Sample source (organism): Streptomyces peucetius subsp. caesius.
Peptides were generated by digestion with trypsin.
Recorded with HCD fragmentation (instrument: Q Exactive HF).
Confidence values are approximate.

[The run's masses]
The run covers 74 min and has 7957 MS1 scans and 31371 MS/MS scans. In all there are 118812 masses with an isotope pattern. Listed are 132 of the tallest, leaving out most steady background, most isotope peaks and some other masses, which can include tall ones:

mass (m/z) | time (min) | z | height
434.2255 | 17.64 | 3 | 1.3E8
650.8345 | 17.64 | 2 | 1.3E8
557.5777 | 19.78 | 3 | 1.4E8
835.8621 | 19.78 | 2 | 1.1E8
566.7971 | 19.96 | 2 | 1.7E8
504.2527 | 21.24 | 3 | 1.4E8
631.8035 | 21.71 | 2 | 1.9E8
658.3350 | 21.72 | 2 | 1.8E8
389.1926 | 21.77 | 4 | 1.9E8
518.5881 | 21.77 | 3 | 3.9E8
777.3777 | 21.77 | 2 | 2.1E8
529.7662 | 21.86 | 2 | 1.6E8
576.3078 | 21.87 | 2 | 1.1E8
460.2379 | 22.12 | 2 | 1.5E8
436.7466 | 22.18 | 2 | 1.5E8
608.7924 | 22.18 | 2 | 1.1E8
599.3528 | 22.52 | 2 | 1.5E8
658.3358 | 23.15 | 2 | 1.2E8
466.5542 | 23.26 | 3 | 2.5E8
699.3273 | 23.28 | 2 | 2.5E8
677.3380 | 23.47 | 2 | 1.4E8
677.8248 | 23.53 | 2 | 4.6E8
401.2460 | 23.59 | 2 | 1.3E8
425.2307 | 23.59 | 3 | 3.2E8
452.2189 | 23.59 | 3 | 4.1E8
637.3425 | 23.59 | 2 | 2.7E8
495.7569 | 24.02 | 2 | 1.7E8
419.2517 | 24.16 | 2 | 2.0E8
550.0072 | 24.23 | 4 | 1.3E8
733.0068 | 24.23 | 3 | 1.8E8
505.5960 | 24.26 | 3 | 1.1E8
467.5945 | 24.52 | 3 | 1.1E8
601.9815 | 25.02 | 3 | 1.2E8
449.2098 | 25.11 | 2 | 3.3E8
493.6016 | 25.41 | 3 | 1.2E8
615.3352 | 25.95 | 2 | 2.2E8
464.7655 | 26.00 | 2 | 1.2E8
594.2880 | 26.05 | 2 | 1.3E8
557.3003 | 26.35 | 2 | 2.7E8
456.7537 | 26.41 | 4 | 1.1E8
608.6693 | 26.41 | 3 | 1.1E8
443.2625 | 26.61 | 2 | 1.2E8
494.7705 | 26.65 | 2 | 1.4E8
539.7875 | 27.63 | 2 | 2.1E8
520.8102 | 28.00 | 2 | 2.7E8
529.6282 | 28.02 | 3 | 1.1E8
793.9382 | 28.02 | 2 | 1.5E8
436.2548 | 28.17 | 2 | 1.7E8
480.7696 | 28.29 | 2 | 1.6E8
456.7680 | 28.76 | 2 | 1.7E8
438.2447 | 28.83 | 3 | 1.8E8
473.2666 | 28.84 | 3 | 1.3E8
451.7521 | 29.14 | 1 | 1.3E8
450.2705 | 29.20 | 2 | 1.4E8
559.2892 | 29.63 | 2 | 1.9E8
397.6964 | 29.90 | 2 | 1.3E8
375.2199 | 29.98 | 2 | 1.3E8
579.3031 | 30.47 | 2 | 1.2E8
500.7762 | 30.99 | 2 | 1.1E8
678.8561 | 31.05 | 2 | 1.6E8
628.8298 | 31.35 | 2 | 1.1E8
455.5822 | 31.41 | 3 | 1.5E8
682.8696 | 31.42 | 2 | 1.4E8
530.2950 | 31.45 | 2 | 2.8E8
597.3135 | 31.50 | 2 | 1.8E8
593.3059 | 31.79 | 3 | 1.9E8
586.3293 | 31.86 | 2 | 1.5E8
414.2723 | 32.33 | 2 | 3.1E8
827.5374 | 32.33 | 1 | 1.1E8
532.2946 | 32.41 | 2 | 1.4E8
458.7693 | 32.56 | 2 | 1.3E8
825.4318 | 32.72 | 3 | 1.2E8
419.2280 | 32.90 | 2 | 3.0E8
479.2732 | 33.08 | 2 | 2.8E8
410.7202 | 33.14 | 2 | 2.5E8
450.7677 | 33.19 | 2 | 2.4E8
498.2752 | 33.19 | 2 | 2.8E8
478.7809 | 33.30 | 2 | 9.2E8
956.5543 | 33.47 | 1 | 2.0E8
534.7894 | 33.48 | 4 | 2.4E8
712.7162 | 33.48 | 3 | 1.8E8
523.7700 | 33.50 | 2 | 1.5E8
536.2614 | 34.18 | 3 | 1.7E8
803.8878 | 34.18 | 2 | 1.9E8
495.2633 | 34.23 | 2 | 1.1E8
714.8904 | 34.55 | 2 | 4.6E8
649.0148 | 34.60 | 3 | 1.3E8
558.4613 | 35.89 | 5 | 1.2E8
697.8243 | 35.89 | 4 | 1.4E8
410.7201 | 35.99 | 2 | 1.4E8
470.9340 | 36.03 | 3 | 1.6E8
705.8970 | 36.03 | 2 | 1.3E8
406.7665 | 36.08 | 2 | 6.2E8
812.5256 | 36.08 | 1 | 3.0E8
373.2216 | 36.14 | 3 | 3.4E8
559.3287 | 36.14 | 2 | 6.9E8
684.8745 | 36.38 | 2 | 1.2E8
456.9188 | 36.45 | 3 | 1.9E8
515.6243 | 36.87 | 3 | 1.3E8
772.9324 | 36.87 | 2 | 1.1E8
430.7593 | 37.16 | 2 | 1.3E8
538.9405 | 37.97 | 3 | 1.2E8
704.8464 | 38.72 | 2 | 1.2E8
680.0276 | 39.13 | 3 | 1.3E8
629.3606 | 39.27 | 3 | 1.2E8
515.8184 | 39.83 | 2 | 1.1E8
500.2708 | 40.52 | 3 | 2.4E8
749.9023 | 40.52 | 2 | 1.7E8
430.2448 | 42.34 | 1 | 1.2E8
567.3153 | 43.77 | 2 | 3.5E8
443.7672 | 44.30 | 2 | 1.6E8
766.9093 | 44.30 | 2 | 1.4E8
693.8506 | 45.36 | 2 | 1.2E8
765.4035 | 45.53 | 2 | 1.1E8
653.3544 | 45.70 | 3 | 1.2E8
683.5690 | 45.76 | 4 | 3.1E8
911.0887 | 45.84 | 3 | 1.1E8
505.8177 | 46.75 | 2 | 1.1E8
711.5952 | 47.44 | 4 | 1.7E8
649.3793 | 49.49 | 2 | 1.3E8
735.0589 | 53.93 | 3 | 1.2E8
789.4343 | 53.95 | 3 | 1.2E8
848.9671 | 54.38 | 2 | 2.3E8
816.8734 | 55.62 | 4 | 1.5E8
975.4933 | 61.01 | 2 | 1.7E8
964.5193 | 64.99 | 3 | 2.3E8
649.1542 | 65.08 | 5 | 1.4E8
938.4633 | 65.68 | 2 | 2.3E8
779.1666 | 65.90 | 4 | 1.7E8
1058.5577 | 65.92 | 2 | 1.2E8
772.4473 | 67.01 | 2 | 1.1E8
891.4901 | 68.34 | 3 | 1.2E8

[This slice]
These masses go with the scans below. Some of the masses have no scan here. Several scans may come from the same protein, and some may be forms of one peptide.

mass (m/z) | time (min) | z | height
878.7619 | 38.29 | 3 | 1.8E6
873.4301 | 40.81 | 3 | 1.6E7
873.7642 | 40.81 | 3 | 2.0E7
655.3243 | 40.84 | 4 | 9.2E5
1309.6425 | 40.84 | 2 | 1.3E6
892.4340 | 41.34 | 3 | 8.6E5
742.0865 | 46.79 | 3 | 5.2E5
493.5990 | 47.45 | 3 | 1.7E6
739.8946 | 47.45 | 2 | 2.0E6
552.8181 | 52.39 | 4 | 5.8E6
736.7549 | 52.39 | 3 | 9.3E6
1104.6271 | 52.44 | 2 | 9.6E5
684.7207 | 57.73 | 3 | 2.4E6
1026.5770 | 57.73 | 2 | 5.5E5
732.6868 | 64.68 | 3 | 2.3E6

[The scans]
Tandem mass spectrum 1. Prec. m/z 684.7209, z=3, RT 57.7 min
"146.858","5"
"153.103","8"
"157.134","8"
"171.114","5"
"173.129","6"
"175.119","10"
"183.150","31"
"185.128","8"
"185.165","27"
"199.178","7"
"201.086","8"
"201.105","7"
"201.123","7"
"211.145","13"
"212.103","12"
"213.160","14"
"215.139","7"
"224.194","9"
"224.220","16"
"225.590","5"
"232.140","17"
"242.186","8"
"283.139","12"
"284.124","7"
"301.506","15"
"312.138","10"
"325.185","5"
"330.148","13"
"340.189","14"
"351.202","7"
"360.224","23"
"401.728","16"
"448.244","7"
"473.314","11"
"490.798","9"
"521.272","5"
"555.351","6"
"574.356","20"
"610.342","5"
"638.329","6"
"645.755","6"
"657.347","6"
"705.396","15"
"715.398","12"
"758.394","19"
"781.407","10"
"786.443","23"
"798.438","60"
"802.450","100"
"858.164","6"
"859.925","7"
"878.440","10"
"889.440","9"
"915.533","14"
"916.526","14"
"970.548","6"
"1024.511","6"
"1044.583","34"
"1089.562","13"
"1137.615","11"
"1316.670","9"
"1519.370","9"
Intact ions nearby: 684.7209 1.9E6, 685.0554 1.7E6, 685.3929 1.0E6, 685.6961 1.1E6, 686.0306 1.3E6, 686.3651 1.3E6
Plausible peptides:
1. LKELAENPIELPMTIGGVK	near certain
Ions assigned:
157.134,internal LA-CO
171.114,internal IG
183.150,internal PI-CO
185.128,internal LA
201.086,internal AE
211.145,internal PI
212.103,internal NP
215.139,internal TI
242.186,b2
312.138,internal PMT-H2O
325.185,internal NPI
330.148,internal PMT
340.189,internal PIE
360.224,y4
401.728,y8^2
448.244,b8^2
555.351,b5
574.356,y6
705.396,y7
781.407,b7-NH3
798.438,b7
802.450,y8
915.533,y9
1044.583,y10
1137.615,b10

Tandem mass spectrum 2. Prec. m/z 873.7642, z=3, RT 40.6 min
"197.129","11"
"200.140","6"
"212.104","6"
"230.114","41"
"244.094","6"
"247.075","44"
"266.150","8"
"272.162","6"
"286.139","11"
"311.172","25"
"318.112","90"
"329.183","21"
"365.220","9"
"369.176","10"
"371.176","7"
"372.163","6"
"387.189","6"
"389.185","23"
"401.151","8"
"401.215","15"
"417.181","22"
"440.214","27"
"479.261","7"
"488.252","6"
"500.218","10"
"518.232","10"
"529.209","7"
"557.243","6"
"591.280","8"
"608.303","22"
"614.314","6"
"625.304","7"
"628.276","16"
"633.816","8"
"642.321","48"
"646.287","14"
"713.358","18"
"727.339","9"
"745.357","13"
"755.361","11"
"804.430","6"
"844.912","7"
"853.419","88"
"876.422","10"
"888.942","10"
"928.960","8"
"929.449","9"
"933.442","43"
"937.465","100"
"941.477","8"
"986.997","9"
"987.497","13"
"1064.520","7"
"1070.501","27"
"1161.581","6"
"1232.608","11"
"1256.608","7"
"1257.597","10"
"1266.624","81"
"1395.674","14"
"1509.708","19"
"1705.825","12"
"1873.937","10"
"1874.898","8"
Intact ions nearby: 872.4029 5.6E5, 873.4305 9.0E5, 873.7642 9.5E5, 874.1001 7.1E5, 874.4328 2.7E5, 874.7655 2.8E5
Plausible peptides:
1. MDAVTQVPAPVNEPVHGYAPGSPER selected as M+1	near certain
Ions assigned:
197.129,internal VP
212.104,internal TQ-H2O
230.114,internal TQ
244.094,internal NE
247.075,b2
266.150,internal PAP
272.162,internal AVT
286.139,internal DAV
311.172,internal PVN
318.112,b3
329.183,internal VTQ
365.220,internal VPAP
387.189,internal DAVT
389.185,a4
401.215,y3
417.181,b4
440.214,internal PVNE
479.261,internal PAPVN
488.252,y4
500.218,b5-H2O
518.232,b5
608.303,internal PAPVNE
628.276,b6-H2O
633.816,y12^2
642.321,y6
646.287,b6
713.358,y7
727.339,b7-H2O
745.357,b7
755.361,y14^2
844.912,y16-NH3^2
853.419,y16^2
876.422,y8
888.942,y17^2
928.960,y18-NH3^2
933.442,y9
937.465,y18^2
986.997,y19^2
987.497,y19^2 isotope
1070.501,y10
1266.624,y12
1395.674,y13
1509.708,y14
1705.825,y16
1873.937,y18

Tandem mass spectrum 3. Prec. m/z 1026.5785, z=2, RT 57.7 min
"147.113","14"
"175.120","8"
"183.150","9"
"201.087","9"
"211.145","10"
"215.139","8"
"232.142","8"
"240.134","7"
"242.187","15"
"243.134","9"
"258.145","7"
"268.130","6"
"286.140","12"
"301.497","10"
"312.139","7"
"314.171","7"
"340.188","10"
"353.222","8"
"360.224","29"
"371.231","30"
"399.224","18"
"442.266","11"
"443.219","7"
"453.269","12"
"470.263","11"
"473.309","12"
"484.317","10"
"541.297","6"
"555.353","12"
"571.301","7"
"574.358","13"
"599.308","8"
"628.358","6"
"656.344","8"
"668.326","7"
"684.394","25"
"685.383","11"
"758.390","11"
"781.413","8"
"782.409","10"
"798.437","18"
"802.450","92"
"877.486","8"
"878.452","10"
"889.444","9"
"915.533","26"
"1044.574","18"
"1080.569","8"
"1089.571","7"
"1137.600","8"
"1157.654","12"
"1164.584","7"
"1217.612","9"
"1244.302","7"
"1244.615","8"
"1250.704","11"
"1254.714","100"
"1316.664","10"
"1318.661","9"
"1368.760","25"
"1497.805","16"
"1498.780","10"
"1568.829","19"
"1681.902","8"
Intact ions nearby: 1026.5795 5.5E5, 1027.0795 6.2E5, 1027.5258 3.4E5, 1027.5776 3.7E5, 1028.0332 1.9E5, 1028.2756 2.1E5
The same neutral mass as scan 1, in a different charge state and at about the same time. Recurring here: that scan's b2, b5, b7, y4, y6, y8, y9 and y10.
Plausible peptides:
1. LKELAENPIELPMTIGGVK	near certain
Ions assigned:
147.113,y1
183.150,internal PI-CO
201.087,internal AE
211.145,internal PI
215.139,internal TI
240.134,internal KE-H2O
242.187,b2
243.134,internal EL
258.145,internal KE
314.171,internal ELA
340.188,internal PIE
353.222,b3-H2O
360.224,y4
371.231,b3
442.266,internal KELA
453.269,internal PIEL
473.309,y5
484.317,b4
555.353,b5
574.358,y6
684.394,b6
781.413,b7-NH3
798.437,b7
802.450,y8
877.486,b8-H2O
878.452,b8-NH3
915.533,y9
1044.574,y10
1157.654,y11
1250.704,b11
1254.714,y12
1368.760,y13
1497.805,y14
1568.829,y15
1681.902,y16

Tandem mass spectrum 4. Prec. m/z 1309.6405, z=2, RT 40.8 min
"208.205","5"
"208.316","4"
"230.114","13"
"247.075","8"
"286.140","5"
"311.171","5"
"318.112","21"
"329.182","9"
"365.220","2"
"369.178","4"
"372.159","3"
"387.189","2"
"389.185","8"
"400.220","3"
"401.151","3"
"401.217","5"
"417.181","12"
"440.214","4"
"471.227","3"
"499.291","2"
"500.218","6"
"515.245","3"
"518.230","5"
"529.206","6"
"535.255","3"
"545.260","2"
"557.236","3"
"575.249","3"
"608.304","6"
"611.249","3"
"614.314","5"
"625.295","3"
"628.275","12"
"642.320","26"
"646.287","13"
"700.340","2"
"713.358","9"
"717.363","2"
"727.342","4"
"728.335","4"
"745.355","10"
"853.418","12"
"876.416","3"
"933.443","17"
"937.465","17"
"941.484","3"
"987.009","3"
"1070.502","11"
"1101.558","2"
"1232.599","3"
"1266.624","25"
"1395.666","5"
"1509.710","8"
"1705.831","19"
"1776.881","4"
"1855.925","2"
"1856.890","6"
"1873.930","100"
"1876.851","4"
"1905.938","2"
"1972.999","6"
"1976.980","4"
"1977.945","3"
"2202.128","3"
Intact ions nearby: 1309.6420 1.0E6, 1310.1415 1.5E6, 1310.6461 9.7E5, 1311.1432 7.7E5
Plausible peptides:
1. MDAVTQVPAPVNEPVHGYAPGSPER	near certain
Ions assigned:
230.114,internal TQ
247.075,b2
286.140,internal DAV
311.171,internal PVN
318.112,b3
329.182,internal VTQ
365.220,internal VPAP
387.189,internal DAVT
389.185,a4
400.220,internal AVTQ
401.217,y3
417.181,b4
440.214,internal PVNE
500.218,b5-H2O
518.230,b5
608.304,internal PAPVNE
625.295,y6-NH3
628.275,b6-H2O
642.320,y6
646.287,b6
713.358,y7
717.363,a7
727.342,b7-H2O
728.335,b7-NH3
745.355,b7
853.418,y16^2
876.416,y8
933.443,y9
937.465,y18^2
1070.502,y10
1101.558,y21^2
1266.624,y12
1395.666,y13
1509.710,y14
1705.831,y16
1776.881,y17
1855.925,y18-H2O
1856.890,y18-NH3
1873.930,y18
1972.999,y19

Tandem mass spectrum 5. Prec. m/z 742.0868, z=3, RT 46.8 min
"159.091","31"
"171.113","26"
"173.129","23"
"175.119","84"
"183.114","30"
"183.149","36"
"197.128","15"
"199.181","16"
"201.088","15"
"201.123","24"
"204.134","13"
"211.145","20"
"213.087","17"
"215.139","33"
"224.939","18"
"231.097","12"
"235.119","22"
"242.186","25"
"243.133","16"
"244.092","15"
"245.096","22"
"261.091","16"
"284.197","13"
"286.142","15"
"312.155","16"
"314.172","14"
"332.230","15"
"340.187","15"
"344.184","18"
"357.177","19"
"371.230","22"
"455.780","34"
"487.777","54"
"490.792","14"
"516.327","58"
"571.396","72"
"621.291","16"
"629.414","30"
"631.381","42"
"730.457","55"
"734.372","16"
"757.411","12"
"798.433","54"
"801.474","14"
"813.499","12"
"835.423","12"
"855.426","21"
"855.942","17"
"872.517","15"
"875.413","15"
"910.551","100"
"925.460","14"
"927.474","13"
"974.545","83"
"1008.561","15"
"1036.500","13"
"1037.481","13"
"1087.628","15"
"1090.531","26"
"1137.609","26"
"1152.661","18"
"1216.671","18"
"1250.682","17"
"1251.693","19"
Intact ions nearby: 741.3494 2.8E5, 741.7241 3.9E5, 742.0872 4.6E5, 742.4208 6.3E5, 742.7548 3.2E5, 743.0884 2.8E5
Compared with scan 3, the neutral mass is about 172.10 Da heavier. The peaks in common include scan 3's b2, b3, b7 and b11. Shifted by that mass: scan 3's y8 to 974.545 (y9 here), y9 to 1087.628 (y10 here), y10 to 1216.671 (y11 here).
Plausible peptides:
1. LKELAENPIELPM(+15.99)TIGGVKR	near certain
Ions assigned:
175.119,y1
242.186,b2
314.172,internal ELA
340.187,internal PIE
371.230,b3
455.780,y9-CH4SO^2
487.777,y9^2
516.327,y5
629.414,y6
730.457,y7
798.433,b7
813.499,y8-CH4SO
910.551,y9-CH4SO
974.545,y9
1008.561,b9
1087.628,y10
1137.609,b10
1216.671,y11
1250.682,b11
1251.693,b11 isotope

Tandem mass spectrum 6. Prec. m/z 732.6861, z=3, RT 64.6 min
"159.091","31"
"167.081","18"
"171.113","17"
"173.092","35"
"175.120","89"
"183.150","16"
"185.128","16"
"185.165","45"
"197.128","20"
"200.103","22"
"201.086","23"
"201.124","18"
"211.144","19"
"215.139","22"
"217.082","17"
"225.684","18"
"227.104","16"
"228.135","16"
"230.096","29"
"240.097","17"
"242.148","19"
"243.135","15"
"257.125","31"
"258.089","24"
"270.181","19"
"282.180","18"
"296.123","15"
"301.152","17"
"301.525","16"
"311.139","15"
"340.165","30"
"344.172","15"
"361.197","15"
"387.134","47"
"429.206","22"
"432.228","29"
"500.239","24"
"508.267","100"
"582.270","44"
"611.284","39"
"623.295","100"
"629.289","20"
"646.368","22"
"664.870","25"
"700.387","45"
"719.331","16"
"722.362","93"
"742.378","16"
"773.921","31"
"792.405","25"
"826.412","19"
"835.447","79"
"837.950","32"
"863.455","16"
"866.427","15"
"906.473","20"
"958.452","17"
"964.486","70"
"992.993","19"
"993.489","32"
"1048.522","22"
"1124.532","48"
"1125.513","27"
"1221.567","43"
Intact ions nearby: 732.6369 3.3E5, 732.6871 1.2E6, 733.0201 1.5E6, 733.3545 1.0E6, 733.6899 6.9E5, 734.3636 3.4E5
Plausible peptides:
1. TAQQAEIDTPC(+57.02)ELIDFWR selected as M+3	near certain
Ions assigned:
159.091,immonium W
173.092,b2
175.120,y1
301.152,b3
344.172,y2-NH3
361.197,y2
387.134,internal PC(+57.02)E
429.206,b4
500.239,b5
508.267,y3
611.284,b6-H2O
623.295,y4
629.289,b6
742.378,b7
958.452,b9

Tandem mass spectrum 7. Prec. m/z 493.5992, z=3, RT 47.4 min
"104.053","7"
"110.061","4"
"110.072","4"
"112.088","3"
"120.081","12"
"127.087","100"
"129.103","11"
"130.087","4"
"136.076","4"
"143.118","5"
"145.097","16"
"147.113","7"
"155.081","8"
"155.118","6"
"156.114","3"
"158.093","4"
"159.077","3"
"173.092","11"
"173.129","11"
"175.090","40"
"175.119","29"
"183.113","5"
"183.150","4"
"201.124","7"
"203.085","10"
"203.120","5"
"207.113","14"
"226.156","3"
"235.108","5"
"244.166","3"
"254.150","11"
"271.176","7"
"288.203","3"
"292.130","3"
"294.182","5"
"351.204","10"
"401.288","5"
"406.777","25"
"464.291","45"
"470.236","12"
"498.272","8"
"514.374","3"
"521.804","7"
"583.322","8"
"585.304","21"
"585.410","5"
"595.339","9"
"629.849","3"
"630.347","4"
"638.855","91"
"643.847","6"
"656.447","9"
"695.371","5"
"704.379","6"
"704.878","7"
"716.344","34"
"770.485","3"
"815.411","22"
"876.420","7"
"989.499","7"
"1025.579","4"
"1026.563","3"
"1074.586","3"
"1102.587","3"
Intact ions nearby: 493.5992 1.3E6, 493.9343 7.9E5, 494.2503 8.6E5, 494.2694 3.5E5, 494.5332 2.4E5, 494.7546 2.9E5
Plausible peptides:
1. AMSFDDRAAIILR	near certain
Ions assigned:
104.053,immonium M
112.088,immonium R-NH3
120.081,immonium F
158.093,y1-NH3
175.090,a2
175.119,y1
203.085,b2
207.113,internal SF-CO
235.108,internal SF
271.176,y2-NH3
288.203,y2
401.288,y3
406.777,y7^2
464.291,y8^2
514.374,y4
521.804,y9^2
585.410,y5
595.339,y10^2
629.849,y11-H2O^2
630.347,y11-NH3^2
638.855,y11^2
656.447,y6
695.371,y12-H2O^2
704.379,y12^2
704.878,y12^2 isotope
1025.579,y9-NH3

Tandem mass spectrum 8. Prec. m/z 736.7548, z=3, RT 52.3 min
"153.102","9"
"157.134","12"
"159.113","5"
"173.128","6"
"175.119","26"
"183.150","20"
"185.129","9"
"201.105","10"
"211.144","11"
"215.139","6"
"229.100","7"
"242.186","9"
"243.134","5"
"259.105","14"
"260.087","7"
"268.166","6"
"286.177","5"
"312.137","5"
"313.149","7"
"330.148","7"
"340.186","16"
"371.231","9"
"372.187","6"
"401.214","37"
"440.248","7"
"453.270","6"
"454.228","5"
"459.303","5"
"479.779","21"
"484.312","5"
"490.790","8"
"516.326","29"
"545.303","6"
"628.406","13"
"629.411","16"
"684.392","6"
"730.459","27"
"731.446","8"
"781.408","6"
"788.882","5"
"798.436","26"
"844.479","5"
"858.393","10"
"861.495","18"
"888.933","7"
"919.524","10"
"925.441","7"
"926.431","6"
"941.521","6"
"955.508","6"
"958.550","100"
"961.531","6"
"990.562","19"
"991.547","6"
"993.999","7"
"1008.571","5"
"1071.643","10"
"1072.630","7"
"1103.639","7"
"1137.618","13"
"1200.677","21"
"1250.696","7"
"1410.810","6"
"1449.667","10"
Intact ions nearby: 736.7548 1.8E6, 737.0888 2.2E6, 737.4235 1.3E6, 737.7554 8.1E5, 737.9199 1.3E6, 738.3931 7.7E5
Against scan 5, this peptide measures about 16.00 Da lighter. The peaks in common include scan 5's b7, b9, b10, b11, y1, y5, y6 and y7. Shifted by that mass, divided by the ion's charge: that scan's y9 to 958.550, y9^2 to 479.779, y10 to 1071.643, y11 to 1200.677.
Plausible peptides:
1. LKELAENPIELPMTIGGVKR	near certain
Ions assigned:
157.134,internal LA-CO
175.119,y1
183.150,internal PI-CO
185.129,internal LA
201.105,internal PM-CO
211.144,internal PI
215.139,internal TI
229.100,internal PM
242.186,b2
243.134,internal EL
312.137,internal PMT-H2O
330.148,internal PMT
340.186,internal PIE
371.231,b3
453.270,internal PIEL
454.228,internal ENPI
459.303,y4
479.779,y9^2
484.312,b4
516.326,y5
629.411,y6
684.392,b6
730.459,y7
781.408,b7-NH3
798.436,b7
844.479,y8-NH3
861.495,y8
919.524,y17^2
941.521,y9-NH3
958.550,y9
990.562,b9-H2O
991.547,b9-NH3
1008.571,b9
1071.643,y10
1137.618,b10
1200.677,y11
1250.696,b11
1410.810,y13

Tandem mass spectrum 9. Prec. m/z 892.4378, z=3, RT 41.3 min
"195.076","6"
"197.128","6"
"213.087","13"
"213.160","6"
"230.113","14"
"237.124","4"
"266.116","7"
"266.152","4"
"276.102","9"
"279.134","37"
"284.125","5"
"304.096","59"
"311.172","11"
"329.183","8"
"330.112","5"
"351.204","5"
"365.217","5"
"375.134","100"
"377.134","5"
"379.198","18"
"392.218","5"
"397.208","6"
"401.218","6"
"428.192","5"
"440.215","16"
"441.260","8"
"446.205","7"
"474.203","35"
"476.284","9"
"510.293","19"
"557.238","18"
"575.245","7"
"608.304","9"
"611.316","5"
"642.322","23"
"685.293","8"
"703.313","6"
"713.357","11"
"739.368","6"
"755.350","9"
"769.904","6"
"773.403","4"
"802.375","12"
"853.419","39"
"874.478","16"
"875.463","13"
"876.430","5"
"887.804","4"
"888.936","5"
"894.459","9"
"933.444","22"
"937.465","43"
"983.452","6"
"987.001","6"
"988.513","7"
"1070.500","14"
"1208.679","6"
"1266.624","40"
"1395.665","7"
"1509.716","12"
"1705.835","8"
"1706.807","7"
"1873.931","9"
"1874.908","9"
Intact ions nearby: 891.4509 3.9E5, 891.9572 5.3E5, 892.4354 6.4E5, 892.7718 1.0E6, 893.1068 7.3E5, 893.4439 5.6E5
Relative to scan 4, this peptide measures about 57.03 Da heavier. Shared peaks include scan 4's y10, y12, y13, y14, y16, y16^2, y18 and y18^2. Shifted by that mass: scan 4's b2 to 304.096, b3 to 375.134, b4 to 474.203, b5 to 575.245, b6 to 703.313.
Plausible peptides:
1. (+57.02)-MDAVTQVPAPVNEPVHGYAPGSPER	likely
Ions assigned:
197.128,internal VP
230.113,internal TQ
266.152,internal PAP
276.102,a2
304.096,b2
311.172,internal PVN
329.183,internal VTQ
365.217,internal VPAP
375.134,b3
401.218,y3
440.215,internal PVNE
446.205,a4
474.203,b4
557.238,b5-H2O
575.245,b5
608.304,internal PAPVNE
642.322,y6
685.293,b6-H2O
703.313,b6
713.357,y7
755.350,y14^2
802.375,b7
853.419,y16^2
876.430,y8
888.936,y17^2
933.444,y9
937.465,y18^2
987.001,y19^2
1070.500,y10
1266.624,y12
1395.665,y13
1509.716,y14
1705.835,y16
1873.931,y18

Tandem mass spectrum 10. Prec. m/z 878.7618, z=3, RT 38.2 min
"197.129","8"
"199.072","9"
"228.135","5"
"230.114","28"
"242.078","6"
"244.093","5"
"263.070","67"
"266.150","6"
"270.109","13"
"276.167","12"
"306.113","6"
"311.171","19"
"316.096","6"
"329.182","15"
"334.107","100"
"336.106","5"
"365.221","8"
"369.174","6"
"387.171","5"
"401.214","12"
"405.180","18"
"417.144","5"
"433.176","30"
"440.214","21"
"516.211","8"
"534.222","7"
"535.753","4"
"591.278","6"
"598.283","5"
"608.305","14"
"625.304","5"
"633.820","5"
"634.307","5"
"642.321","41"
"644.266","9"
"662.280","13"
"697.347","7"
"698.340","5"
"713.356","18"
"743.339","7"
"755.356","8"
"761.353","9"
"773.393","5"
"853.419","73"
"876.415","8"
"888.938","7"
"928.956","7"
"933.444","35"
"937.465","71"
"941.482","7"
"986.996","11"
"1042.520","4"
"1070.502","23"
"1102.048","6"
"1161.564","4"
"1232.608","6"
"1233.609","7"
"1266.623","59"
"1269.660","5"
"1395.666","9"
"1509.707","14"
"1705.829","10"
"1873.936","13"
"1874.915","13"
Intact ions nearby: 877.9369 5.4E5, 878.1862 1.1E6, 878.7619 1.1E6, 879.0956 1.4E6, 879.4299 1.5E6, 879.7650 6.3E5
Compared with scan 4, this peptide measures about 16.00 Da heavier. Recurring here: scan 4's y10, y12, y13, y14, y16, y16^2, y18 and y18^2. Moved by the same mass: that scan's b2 to 263.070, b3 to 334.107, b4 to 433.176, b5 to 534.222, b6 to 662.280.
Plausible peptides:
1. M(+15.99)DAVTQVPAPVNEPVHGYAPGSPER	near certain
Ions assigned:
197.129,internal VP
199.072,b2-CH4SO
228.135,internal QV
230.114,internal TQ
244.093,internal NE
263.070,b2
266.150,internal PAP
270.109,b3-CH4SO
306.113,a3
311.171,internal PVN
316.096,b3-H2O
329.182,internal VTQ
334.107,b3
365.221,internal VPAP
369.174,b4-CH4SO
401.214,y3
405.180,a4
433.176,b4
440.214,internal PVNE
516.211,b5-H2O
534.222,b5
535.753,y10^2
598.283,b6-CH4SO
608.305,internal PAPVNE
633.820,y12^2
642.321,y6
644.266,b6-H2O
662.280,b6
697.347,b7-CH4SO
698.340,y13^2
713.356,y7
743.339,b7-H2O
755.356,y14^2
761.353,b7
853.419,y16^2
876.415,y8
888.938,y17^2
928.956,y18-NH3^2
933.444,y9
937.465,y18^2
986.996,y19^2
1042.520,y20-NH3^2
1070.502,y10
1266.623,y12
1395.666,y13
1509.707,y14
1705.829,y16
1873.936,y18

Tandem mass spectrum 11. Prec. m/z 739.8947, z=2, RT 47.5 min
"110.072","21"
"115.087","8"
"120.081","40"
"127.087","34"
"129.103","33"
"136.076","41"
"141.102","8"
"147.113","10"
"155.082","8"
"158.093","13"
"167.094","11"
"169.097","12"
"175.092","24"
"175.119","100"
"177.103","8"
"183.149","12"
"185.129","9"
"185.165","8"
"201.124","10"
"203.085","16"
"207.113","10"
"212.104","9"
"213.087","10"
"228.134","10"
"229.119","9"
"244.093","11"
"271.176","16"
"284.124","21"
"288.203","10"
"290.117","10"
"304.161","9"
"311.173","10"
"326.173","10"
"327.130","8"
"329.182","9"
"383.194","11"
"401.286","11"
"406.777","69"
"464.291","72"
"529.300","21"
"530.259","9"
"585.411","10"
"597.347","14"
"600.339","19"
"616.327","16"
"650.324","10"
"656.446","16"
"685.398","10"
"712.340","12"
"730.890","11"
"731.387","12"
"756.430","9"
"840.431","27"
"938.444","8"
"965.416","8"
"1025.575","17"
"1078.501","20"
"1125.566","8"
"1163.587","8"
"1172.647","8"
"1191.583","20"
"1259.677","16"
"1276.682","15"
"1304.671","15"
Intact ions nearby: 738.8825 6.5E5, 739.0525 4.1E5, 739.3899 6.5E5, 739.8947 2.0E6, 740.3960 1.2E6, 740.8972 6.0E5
The same neutral mass as scan 7, in a different charge state and at about the same time. The peaks in common include scan 7's b2, y1, y2, y3, y5, y6, y7^2 and y8^2.
Plausible peptides:
1. AMSFDDRAAIILR	near certain
Ions assigned:
120.081,immonium F
158.093,y1-NH3
175.092,a2
175.119,y1
185.129,internal AI
203.085,b2
271.176,y2-NH3
288.203,y2
290.117,b3
401.286,y3
406.777,y7^2
464.291,y8^2
585.411,y5
656.446,y6
730.890,p-H2O^2
731.387,p-NH3^2
965.416,b9
1025.575,y9-NH3
1078.501,b10
1163.587,a11
1172.647,y10-NH3
1191.583,b11
1259.677,y11-NH3
1304.671,b12

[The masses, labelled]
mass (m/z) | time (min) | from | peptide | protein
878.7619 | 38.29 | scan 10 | M(+15.99)DAVTQVPAPVNEPVHGYAPGSPER | pruA
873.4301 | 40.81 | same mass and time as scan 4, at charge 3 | MDAVTQVPAPVNEPVHGYAPGSPER | pruA
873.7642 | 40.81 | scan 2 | MDAVTQVPAPVNEPVHGYAPGSPER selected as M+1 | pruA
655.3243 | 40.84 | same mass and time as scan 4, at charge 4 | MDAVTQVPAPVNEPVHGYAPGSPER | pruA
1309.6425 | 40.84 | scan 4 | MDAVTQVPAPVNEPVHGYAPGSPER | pruA
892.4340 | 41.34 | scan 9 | (+57.02)-MDAVTQVPAPVNEPVHGYAPGSPER (uncertain) | pruA, if the peptide is right
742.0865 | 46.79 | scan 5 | LKELAENPIELPM(+15.99)TIGGVKR | pruA
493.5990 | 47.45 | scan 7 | AMSFDDRAAIILR | pruA
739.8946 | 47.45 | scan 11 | AMSFDDRAAIILR | pruA
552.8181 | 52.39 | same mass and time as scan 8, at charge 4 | LKELAENPIELPMTIGGVKR | pruA
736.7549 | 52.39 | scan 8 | LKELAENPIELPMTIGGVKR | pruA
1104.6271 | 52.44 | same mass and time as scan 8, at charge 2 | LKELAENPIELPMTIGGVKR | pruA
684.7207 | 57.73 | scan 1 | LKELAENPIELPMTIGGVK | pruA
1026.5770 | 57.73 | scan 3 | LKELAENPIELPMTIGGVK | pruA
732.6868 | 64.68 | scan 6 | TAQQAEIDTPC(+57.02)ELIDFWR selected as M+3 | pruA

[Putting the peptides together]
- Scans 1, 2, 3, 4, 5, 6, 7, 8, 10 and 11: 5 peptides of L-glutamate gamma-semialdehyde dehydrogenase (pruA, A0ABY6IC57). These scans cover residues 1-25, 32-51, 97-109 and 133-150 of its 543 residues. Scan 9 may belong here too.